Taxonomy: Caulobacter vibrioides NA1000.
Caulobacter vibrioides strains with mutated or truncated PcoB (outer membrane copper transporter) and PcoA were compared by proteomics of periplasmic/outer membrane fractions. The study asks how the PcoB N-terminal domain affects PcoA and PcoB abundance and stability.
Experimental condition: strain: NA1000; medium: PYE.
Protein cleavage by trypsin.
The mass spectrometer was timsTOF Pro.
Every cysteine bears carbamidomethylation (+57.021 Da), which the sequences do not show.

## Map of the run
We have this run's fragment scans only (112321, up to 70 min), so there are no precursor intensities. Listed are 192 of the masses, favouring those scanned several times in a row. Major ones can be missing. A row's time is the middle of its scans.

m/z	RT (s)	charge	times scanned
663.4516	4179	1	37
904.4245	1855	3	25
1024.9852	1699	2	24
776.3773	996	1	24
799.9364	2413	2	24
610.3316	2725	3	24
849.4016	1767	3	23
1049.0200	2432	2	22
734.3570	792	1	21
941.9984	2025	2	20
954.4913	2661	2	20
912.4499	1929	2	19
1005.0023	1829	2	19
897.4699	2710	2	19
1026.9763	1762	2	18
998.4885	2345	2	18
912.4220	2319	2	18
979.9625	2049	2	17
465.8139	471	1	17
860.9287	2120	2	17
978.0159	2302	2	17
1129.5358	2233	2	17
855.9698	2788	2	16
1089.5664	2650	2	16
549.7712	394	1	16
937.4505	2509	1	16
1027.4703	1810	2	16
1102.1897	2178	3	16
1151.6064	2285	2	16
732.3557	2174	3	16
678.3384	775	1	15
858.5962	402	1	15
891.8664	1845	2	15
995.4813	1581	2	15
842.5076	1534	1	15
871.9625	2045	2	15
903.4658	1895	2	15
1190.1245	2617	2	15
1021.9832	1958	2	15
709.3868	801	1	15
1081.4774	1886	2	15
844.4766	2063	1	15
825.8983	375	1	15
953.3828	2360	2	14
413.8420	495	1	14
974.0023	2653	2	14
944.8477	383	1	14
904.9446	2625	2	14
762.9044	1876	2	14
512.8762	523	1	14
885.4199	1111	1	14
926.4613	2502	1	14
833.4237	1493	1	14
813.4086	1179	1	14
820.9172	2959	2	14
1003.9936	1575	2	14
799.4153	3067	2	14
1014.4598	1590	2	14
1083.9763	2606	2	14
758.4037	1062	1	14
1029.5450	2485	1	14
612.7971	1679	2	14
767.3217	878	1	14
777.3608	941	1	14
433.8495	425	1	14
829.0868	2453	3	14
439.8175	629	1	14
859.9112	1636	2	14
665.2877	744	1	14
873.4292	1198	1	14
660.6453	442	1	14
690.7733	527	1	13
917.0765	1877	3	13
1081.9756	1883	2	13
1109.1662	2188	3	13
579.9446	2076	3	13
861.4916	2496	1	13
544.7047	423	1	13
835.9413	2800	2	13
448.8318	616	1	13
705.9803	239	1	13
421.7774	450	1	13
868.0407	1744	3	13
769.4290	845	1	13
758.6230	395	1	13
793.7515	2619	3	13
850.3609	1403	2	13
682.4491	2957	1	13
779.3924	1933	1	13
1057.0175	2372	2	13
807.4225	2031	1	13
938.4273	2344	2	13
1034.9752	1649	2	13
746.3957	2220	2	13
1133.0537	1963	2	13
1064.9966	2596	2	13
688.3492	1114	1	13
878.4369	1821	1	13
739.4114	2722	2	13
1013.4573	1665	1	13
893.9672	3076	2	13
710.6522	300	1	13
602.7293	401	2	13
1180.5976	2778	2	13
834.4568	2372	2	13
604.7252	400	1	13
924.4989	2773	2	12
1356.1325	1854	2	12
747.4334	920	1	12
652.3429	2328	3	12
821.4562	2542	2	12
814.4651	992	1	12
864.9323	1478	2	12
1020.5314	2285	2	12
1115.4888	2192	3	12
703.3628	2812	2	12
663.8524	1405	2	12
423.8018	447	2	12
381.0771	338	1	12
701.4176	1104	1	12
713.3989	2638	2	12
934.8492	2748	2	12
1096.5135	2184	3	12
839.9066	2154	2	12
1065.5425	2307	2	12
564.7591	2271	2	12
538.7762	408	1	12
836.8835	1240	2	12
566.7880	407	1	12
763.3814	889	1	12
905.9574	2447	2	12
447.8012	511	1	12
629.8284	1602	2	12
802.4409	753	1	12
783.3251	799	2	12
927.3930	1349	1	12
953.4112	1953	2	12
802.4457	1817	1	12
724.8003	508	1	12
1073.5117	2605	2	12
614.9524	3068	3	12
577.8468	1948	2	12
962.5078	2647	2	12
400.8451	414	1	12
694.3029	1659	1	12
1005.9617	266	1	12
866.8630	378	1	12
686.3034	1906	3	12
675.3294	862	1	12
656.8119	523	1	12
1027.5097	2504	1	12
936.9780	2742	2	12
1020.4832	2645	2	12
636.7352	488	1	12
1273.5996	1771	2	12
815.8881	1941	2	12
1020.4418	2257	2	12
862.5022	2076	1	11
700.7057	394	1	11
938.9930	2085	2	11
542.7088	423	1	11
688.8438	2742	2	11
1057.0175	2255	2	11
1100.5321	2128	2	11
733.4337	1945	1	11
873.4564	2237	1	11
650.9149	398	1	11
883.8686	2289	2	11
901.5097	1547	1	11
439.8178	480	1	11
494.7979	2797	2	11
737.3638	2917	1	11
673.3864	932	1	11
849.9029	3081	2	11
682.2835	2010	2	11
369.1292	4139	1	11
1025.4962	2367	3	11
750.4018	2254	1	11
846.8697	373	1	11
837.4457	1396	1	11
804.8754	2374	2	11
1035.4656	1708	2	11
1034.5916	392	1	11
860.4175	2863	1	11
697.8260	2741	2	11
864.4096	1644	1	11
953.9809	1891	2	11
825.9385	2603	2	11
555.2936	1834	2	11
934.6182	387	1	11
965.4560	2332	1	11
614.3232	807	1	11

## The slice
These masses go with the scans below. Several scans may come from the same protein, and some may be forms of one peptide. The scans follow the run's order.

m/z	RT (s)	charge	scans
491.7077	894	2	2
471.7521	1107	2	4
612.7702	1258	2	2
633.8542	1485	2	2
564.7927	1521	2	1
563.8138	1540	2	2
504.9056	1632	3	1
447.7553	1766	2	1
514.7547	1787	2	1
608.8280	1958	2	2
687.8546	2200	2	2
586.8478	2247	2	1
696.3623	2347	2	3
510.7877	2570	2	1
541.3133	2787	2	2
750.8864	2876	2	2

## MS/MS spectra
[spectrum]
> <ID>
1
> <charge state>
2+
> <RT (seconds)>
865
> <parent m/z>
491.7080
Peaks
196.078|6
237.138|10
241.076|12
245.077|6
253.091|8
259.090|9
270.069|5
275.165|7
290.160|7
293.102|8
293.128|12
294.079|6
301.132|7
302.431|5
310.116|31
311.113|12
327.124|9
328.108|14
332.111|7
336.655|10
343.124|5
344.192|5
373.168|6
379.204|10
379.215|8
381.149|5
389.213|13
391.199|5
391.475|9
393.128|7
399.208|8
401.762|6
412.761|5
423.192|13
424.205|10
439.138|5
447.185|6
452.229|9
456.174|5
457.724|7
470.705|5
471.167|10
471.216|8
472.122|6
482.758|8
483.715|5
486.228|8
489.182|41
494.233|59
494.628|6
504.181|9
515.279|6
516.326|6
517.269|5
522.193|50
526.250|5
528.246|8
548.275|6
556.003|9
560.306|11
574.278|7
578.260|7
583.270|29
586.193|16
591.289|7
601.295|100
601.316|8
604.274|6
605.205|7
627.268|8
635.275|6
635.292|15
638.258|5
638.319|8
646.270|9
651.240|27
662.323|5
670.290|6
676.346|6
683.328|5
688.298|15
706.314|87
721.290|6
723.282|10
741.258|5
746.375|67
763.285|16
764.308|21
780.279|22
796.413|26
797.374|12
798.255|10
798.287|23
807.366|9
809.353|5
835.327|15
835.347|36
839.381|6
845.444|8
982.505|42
Peptide: AIGHDPDEE
Estimated probability: 0.99
Identified fragments:
489.182: y4
741.258: y6
798.287: y7
379.204: b4
494.233: b5
591.289: b6
706.314: b7
835.347: b8
259.090: y2-H2O
471.167: y4-H2O
586.193: y5-H2O
780.279: y7-H2O
447.185: y8-H2O 2+
688.298: b7-H2O

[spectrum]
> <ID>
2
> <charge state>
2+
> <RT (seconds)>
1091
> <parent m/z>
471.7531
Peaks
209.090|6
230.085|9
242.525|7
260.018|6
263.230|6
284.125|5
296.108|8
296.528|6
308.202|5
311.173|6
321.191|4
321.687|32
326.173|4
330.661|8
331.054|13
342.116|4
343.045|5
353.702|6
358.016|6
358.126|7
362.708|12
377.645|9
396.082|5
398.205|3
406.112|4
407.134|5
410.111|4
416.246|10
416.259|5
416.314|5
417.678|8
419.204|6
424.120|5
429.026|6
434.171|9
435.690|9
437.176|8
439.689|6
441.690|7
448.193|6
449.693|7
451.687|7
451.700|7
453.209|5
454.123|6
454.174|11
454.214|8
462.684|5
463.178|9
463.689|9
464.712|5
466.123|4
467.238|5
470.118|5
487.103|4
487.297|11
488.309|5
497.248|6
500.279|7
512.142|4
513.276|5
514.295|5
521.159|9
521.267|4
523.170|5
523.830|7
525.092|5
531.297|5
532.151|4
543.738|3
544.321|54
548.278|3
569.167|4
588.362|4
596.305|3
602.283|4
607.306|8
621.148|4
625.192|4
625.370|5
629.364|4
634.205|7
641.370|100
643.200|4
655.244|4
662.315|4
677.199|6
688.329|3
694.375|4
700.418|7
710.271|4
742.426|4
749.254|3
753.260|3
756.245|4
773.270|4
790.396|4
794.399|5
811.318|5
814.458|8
Peptide: EATPGAGAIR
Estimated probability: 0.80
Identified fragments:
416.259: y4
487.297: y5
544.321: y6
641.370: y7
321.191: y7 2+
742.426: y8
362.708: y8-H2O 2+
284.125: b3-H2O

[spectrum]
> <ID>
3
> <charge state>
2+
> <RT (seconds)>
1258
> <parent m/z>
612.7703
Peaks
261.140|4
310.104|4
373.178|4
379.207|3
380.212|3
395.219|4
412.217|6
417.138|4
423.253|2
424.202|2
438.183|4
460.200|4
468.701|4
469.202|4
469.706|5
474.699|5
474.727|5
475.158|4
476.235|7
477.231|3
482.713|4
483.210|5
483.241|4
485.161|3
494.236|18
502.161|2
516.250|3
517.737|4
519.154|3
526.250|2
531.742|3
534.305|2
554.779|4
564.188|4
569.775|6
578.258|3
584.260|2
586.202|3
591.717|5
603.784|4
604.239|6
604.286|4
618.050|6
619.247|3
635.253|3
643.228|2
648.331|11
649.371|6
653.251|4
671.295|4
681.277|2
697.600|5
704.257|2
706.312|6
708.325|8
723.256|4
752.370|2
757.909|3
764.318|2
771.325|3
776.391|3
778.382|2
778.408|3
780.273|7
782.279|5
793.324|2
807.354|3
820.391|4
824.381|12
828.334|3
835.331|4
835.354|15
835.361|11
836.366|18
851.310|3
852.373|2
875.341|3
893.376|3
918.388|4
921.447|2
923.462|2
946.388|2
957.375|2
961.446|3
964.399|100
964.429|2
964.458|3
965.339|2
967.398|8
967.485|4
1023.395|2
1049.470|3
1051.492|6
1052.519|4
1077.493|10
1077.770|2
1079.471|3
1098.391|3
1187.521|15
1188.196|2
Compared with scan 1, the neutral mass is about 242.12 Da heavier. Recurring here: that scan's b4, b5, b7 and b8.
Peptide: AIGHDPDEEIE
Estimated probability: 0.98
Identified fragments:
261.140: y2
379.207: b4
494.236: b5
706.312: b7
835.361: b8
964.399: b9
482.713: b9 2+
1077.493: b10
828.334: y7-H2O
476.235: b5-H2O
946.388: b9-H2O
584.260: internal PDEEI
483.210: b9 2+ 13C

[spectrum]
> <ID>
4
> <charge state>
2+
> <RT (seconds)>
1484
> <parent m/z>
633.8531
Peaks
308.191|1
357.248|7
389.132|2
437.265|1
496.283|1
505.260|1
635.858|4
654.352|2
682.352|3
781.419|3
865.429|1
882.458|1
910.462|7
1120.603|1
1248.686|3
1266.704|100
Peptide: RPIEDAVEPLK
Estimated probability: 0.99
Identified fragments:
357.248: y3
496.283: b4
682.352: b6
781.419: b7
910.462: b8
1120.603: b10
882.458: y8-H2O
654.352: a6
1266.704: precursor

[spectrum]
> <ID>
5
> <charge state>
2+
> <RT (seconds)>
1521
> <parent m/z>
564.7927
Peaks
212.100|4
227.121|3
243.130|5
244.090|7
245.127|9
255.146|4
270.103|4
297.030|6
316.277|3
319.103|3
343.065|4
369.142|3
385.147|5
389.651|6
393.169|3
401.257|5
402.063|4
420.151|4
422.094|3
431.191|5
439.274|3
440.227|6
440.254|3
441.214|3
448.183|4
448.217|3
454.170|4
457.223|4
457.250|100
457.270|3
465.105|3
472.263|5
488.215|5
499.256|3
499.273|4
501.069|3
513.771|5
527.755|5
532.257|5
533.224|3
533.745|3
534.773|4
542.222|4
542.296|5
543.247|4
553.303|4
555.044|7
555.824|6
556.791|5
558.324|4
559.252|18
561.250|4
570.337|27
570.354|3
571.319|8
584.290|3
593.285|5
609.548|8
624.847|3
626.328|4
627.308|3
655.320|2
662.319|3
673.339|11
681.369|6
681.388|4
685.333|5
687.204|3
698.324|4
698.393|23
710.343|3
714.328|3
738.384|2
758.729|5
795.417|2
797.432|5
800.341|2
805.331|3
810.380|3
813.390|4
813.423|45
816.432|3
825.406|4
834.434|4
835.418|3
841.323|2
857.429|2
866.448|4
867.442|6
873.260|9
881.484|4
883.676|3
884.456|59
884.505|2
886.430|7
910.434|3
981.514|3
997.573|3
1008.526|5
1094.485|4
Peptide: MLADQIPNAR
Estimated probability: 0.99
Identified fragments:
457.250: y4
570.337: y5
698.393: y6
813.423: y7
884.456: y8
499.273: y9 2+
245.127: b2
431.191: b4
559.252: b5
440.227: y4-NH3
553.303: y5-NH3
681.369: y6-NH3
795.417: y7-H2O
866.448: y8-H2O
227.121: b2-H2O
542.222: b5-NH3
212.100: internal PN
244.090: internal DQ

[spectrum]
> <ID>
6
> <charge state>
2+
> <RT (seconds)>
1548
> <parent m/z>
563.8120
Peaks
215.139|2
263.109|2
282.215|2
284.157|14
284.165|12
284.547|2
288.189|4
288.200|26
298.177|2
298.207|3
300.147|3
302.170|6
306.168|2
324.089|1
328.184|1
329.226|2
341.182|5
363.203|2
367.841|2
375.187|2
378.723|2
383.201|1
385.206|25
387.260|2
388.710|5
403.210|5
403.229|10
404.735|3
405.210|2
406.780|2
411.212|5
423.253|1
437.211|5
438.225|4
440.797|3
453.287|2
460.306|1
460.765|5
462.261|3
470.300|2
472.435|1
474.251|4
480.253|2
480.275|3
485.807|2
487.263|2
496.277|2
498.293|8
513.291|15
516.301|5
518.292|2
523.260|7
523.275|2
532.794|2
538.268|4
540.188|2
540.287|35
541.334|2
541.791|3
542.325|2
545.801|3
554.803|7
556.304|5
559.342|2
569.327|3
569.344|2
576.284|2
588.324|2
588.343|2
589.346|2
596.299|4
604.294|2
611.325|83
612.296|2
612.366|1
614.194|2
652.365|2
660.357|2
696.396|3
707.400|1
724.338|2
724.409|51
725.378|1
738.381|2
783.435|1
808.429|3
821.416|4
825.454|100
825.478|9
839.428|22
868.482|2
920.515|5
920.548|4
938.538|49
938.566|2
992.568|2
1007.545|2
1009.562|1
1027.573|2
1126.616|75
Peptide: TSLTLAHDLR
Estimated probability: 0.99
Identified fragments:
288.200: y2
403.229: y3
540.287: y4
611.325: y5
306.168: y5 2+
825.454: y7
938.538: y8
513.291: y9 2+
302.170: b3
516.301: b5
839.428: b8
523.260: y4-NH3
808.429: y7-NH3
460.765: y8-H2O 2+
284.157: b3-H2O
385.206: b4-H2O
498.293: b5-H2O
569.327: b6-H2O
821.416: b8-H2O
411.212: b8-H2O 2+
554.803: precursor-H2O 2+
1126.616: precursor
215.139: internal LT
437.211: internal LAHD

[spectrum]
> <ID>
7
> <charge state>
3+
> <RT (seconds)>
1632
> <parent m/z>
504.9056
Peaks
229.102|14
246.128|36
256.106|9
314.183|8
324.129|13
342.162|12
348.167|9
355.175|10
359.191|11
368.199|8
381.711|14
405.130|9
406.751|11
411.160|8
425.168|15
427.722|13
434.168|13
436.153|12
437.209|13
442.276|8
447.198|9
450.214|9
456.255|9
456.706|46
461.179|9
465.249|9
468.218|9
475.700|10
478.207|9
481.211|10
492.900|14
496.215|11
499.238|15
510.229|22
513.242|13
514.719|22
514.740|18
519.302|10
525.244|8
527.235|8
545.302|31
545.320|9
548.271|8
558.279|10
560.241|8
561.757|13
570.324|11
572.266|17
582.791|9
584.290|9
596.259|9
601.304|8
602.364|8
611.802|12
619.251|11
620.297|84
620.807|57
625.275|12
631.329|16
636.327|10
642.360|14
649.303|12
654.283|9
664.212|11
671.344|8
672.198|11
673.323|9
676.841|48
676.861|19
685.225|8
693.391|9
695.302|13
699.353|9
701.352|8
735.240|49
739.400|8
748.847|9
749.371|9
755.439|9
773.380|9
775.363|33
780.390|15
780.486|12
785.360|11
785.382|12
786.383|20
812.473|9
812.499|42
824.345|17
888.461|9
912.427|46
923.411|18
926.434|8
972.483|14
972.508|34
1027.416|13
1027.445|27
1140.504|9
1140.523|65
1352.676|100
Peptide: CLVLDHDDLDAAR
Estimated probability: 0.99
Identified fragments:
545.302: y5
775.363: y7
912.427: y8
456.706: y8 2+
1027.445: y9
1140.523: y10
620.297: y11 2+
1352.676: y12
676.841: y12 2+
601.304: b5
561.757: y10-H2O 2+
355.175: b3-H2O
475.700: b8-H2O 2+
625.275: b11-H2O 2+
246.128: a2
499.238: precursor-NH3 3+

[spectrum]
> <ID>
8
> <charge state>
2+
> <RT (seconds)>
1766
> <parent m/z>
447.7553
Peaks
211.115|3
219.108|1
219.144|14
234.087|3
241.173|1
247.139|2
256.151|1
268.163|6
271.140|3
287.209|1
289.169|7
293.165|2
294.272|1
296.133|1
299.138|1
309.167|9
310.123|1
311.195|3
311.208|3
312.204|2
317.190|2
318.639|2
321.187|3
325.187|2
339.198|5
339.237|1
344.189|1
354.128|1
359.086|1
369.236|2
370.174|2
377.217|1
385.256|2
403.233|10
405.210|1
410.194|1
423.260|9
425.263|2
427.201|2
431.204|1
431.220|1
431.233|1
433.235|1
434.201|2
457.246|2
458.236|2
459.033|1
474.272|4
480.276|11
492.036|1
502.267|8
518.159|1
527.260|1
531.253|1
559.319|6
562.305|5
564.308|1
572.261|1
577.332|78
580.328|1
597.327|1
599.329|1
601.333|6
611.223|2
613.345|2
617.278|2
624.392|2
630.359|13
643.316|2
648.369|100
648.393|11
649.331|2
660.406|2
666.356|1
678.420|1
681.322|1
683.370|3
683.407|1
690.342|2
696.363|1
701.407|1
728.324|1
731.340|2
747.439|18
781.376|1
Peptide: FVAPGLYK
Estimated probability: 0.99
Identified fragments:
423.260: y3
480.276: y4
577.332: y5
289.169: y5 2+
648.369: y6
747.439: y7
268.163: internal VAP
325.187: internal VAPG
339.198: internal APGL

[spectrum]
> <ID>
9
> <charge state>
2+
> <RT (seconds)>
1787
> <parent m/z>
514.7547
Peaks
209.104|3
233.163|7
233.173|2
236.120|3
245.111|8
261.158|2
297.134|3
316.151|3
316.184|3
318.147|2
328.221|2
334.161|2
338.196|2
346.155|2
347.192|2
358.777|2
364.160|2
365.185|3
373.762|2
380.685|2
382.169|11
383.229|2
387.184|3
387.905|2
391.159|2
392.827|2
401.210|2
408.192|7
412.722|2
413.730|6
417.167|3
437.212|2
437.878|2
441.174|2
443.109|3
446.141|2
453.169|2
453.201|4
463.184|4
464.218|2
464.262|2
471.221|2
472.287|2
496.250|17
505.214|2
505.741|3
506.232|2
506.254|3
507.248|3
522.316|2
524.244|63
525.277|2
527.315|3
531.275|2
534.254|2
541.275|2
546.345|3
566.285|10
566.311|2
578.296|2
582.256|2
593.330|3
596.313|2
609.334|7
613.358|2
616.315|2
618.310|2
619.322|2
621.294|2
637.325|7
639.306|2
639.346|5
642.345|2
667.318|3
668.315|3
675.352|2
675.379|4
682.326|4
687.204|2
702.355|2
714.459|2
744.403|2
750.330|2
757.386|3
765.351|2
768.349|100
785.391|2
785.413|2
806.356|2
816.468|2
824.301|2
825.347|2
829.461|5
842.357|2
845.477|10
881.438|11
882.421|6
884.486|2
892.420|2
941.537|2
Peptide: FLSDLAHPE
Estimated probability: 0.99
Identified fragments:
245.111: y2
382.169: y3
453.201: y4
566.285: y5
768.349: y7
261.158: b2
881.438: b8
364.160: y3-H2O
750.330: y7-H2O
233.163: a2
505.741: precursor-H2O 2+
506.232: precursor-NH3 2+
387.184: internal SDLA
437.212: internal DLAH

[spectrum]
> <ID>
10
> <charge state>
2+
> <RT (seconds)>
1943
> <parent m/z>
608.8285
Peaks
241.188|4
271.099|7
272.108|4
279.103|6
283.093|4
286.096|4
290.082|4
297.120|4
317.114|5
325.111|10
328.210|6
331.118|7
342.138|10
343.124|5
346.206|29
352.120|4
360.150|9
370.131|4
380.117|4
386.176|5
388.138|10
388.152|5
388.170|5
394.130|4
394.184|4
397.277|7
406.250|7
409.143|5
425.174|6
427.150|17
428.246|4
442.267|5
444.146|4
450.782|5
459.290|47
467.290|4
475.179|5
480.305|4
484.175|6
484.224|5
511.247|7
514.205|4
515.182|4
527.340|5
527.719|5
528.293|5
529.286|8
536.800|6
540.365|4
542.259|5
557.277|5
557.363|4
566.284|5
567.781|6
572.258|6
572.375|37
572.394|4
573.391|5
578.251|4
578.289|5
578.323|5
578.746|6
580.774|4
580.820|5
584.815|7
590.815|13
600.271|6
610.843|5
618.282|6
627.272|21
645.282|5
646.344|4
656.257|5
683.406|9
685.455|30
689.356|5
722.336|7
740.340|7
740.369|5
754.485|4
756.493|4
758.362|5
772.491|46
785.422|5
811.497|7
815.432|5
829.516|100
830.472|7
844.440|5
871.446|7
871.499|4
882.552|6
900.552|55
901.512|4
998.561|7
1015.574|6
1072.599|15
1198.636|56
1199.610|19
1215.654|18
Peptide: GSGDAGSLLLGAAK
Estimated probability: 0.99
Identified fragments:
346.206: y4
459.290: y5
572.375: y6
685.455: y7
772.491: y8
829.516: y9
900.552: y10
450.782: y10 2+
1015.574: y11
1072.599: y12
536.800: y12 2+
317.114: b4
388.152: b5
645.282: b8
758.362: b9
871.446: b10
442.267: y5-NH3
754.485: y8-H2O
811.497: y9-H2O
406.250: y9-H2O 2+
882.552: y10-H2O
998.561: y11-NH3
528.293: y12-NH3 2+
370.131: b5-H2O
427.150: b6-H2O
627.272: b8-H2O
740.369: b9-H2O
360.150: a5
397.277: internal LLLG

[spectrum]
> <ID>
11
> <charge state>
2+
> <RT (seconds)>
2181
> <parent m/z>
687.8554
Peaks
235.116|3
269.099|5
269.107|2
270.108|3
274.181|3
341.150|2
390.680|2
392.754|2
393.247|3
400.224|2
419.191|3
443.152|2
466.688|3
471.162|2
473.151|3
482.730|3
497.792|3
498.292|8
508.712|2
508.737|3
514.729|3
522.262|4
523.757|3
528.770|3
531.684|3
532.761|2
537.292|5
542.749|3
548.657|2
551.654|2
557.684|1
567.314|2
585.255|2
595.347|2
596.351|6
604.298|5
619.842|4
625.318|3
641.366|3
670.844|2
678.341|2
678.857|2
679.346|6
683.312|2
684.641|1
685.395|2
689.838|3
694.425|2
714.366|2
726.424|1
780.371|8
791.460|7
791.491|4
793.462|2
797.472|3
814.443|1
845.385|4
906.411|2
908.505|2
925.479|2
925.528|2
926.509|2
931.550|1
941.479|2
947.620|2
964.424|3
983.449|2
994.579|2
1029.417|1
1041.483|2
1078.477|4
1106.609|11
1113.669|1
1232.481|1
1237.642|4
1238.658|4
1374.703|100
Peptide: HMSDLPVTTVFK
Estimated probability: 0.99
Identified fragments:
393.247: y3
595.347: y5
694.425: y6
791.460: y7
1106.609: y10
1237.642: y11
269.107: b2
471.162: b4
341.150: b6 2+
780.371: b7
482.730: b9-H2O 2+
678.857: precursor-H2O 2+
679.346: precursor-NH3 2+
1374.703: precursor

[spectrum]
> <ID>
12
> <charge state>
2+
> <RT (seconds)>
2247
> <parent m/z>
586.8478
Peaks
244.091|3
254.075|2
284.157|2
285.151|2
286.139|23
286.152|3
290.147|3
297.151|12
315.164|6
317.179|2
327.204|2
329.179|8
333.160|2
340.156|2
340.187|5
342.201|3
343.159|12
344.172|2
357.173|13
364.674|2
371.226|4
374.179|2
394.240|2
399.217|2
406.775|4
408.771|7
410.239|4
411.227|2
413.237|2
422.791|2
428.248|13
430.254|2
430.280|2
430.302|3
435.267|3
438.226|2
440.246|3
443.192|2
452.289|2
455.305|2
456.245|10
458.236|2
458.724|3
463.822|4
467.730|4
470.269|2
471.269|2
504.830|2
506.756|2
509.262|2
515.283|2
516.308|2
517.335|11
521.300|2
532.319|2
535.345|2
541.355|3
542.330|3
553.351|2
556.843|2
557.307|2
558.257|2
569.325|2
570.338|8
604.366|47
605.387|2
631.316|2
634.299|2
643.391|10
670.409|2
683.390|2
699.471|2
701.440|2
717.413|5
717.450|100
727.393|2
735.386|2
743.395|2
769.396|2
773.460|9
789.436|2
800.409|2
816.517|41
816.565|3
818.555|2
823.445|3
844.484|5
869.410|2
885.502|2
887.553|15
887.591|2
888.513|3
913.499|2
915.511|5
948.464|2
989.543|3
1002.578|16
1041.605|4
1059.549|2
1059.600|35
Peptide: IGDAVLSSGLIK
Estimated probability: 0.99
Identified fragments:
430.302: y4
517.335: y5
604.366: y6
717.450: y7
816.517: y8
887.553: y9
1002.578: y10
1059.600: y11
286.139: b3
357.173: b4
456.245: b5
569.325: b6
743.395: b8
800.409: b9
913.499: b10
1041.605: y11-H2O
521.300: y11-H2O 2+
329.179: a4
428.248: a5
885.502: a10
244.091: internal GDA
343.159: internal GDAV
371.226: internal AVLS

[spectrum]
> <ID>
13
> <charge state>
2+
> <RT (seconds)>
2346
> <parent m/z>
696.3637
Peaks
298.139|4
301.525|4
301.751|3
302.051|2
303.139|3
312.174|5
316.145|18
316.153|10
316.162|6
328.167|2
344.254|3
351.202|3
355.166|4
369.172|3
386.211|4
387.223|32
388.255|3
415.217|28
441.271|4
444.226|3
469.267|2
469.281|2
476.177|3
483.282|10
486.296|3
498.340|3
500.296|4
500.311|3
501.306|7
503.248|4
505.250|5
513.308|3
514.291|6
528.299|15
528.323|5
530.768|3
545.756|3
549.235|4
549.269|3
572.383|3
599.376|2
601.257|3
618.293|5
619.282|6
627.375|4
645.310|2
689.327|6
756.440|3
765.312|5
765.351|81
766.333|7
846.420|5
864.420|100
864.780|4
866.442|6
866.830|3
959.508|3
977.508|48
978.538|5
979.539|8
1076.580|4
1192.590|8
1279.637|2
Peptide: LSDVIVFDDAAAR
Estimated probability: 0.99
Identified fragments:
503.248: y5
618.293: y6
765.351: y7
864.420: y8
977.508: y9
1076.580: y10
316.153: b3
415.217: b4
528.299: b5
627.375: b6
601.257: y6-NH3
846.420: y8-H2O
959.508: y9-H2O
298.139: b3-H2O
756.440: b7-H2O
387.223: a4
500.311: a5
599.376: a6

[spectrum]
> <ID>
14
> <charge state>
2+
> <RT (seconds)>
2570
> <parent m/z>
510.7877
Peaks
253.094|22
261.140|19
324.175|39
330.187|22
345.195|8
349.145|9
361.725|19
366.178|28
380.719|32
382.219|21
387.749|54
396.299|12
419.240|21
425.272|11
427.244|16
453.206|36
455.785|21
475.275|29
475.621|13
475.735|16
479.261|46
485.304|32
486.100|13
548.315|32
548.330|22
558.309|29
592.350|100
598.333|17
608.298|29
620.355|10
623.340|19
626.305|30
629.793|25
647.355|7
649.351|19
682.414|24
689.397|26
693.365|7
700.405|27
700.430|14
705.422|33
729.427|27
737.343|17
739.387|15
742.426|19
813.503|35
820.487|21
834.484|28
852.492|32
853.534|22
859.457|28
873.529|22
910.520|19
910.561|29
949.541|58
Peptide: APLLDHLIE
Estimated probability: 0.99
Identified fragments:
261.140: y2
626.305: y5
739.387: y6
852.492: y7
949.541: y8
475.275: y8 2+
647.355: b6
324.175: b6 2+
380.719: b7 2+
873.529: b8
608.298: y5-H2O
834.484: y7-H2O
742.426: b7-H2O
366.178: internal LDH
479.261: internal LLDH
689.397: internal PLLDHL

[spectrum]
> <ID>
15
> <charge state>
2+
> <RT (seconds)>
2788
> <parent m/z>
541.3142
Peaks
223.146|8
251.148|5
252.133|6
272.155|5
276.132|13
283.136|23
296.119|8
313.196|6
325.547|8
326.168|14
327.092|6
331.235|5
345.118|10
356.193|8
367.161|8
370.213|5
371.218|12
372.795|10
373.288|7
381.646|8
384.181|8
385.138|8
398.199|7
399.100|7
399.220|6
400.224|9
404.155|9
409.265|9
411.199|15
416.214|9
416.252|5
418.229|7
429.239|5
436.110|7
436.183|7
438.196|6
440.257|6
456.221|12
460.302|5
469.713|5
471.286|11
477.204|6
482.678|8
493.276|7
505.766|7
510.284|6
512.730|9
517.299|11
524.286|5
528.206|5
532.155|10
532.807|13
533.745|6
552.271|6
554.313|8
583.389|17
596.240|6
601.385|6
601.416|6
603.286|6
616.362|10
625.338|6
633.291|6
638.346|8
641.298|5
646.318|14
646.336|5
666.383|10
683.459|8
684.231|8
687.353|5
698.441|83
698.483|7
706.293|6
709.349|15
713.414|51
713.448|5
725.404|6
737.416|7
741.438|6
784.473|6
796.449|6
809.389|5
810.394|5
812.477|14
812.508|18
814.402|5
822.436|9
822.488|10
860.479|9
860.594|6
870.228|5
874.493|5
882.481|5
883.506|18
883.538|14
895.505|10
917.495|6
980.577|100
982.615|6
Peptide: TPANPLDLLK
Estimated probability: 0.99
Identified fragments:
373.288: y3
601.385: y5
698.441: y6
812.477: y7
883.538: y8
980.577: y9
384.181: b4
709.349: b7
822.436: b8
471.286: y4-NH3
583.389: y5-H2O
252.133: b3-H2O
367.161: b4-NH3
917.495: b9-H2O
356.193: a4
532.807: precursor-NH3 2+
326.168: internal PLD
493.276: internal PANPL

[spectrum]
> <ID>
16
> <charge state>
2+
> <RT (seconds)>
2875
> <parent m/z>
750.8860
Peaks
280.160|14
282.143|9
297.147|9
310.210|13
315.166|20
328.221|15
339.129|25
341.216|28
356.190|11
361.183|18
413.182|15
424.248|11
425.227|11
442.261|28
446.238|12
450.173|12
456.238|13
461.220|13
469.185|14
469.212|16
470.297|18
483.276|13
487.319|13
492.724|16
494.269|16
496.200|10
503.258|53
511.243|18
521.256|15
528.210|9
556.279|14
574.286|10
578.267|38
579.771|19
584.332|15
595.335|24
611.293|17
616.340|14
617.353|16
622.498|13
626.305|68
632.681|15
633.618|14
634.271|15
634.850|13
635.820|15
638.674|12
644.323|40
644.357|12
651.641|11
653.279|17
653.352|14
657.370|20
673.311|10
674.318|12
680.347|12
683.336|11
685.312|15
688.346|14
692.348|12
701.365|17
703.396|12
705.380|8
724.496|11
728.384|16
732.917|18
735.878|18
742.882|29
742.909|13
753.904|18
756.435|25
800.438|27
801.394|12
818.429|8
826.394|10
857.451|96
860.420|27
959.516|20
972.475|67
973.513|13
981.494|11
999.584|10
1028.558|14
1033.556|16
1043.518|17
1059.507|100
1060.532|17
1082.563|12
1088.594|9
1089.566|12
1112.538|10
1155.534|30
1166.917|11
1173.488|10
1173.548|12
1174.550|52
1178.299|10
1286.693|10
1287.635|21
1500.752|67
Peptide: TLLNSDGPSLFLSH
Estimated probability: 0.99
Identified fragments:
356.190: y3
503.258: y4
616.340: y5
857.451: y8
972.475: y9
1059.507: y10
1173.548: y11
328.221: b3
442.261: b4
644.323: b6
521.256: y10-H2O 2+
1155.534: y11-H2O
578.267: y11-H2O 2+
310.210: b3-H2O
424.248: b4-H2O
626.305: b6-H2O
683.336: b7-H2O
981.494: b10-NH3
1500.752: precursor
315.166: internal LNS
341.216: internal LLN

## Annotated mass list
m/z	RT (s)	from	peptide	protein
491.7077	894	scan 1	AIGHDPDEE	tatC
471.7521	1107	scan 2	EATPGAGAIR (uncertain)	YjgP/YjgQ family membrane permease (A0A0H3C7C4), if the peptide is right
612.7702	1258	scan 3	AIGHDPDEEIE	tatC
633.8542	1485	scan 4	RPIEDAVEPLK	ADP-heptose--LPS heptosyltransferase (A0A0H3C4G4)
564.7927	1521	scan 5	MLADQIPNAR	ADP-heptose--LPS heptosyltransferase (A0A0H3C4G4)
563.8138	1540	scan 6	TSLTLAHDLR	Riboflavin biosynthesis protein RibD (A0A0H3C5Y7)
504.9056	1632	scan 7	CLVLDHDDLDAAR	YbjN domain-containing protein (A0A0H3C5S4)
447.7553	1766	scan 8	FVAPGLYK	tatC
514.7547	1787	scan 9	FLSDLAHPE	Riboflavin biosynthesis protein RibD (A0A0H3C5Y7)
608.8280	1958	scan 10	GSGDAGSLLLGAAK	Universal stress protein family (A0A0H3C898)
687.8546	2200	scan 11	HMSDLPVTTVFK	ADP-heptose--LPS heptosyltransferase (A0A0H3C4G4)
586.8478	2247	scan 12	IGDAVLSSGLIK	ADP-heptose--LPS heptosyltransferase (A0A0H3C4G4)
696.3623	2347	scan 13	LSDVIVFDDAAAR	Universal stress protein family (A0A0H3C898)
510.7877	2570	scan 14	APLLDHLIE	tatC
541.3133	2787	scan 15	TPANPLDLLK	HTH cro/C1-type domain-containing protein (A0A0H3CAW1)
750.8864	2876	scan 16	TLLNSDGPSLFLSH	Universal stress protein family (A0A0H3C898)

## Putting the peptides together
- Scans 1, 3, 8 and 14: 4 peptides of Sec-independent protein translocase protein TatC (tatC, A0A0H3CB23). These scans cover residues 4-14, 18-26 and 136-143 of its 300 residues.
- Scans 4, 5, 11 and 12: 4 peptides of ADP-heptose--LPS heptosyltransferase (CCNA_00390, A0A0H3C4G4). These scans cover residues 16-37, 306-317 and 382-392 of its 404 residues.
- Scans 6 and 9: 2 peptides of Riboflavin biosynthesis protein RibD (CCNA_00929, A0A0H3C5Y7). These scans cover residues 137-145 and 196-205 of its 331 residues.
- Scans 10, 13 and 16: 3 peptides of Universal stress protein family (CCNA_01519, A0A0H3C898). These scans cover residues 108-120, 216-229 and 257-270 of its 270 residues.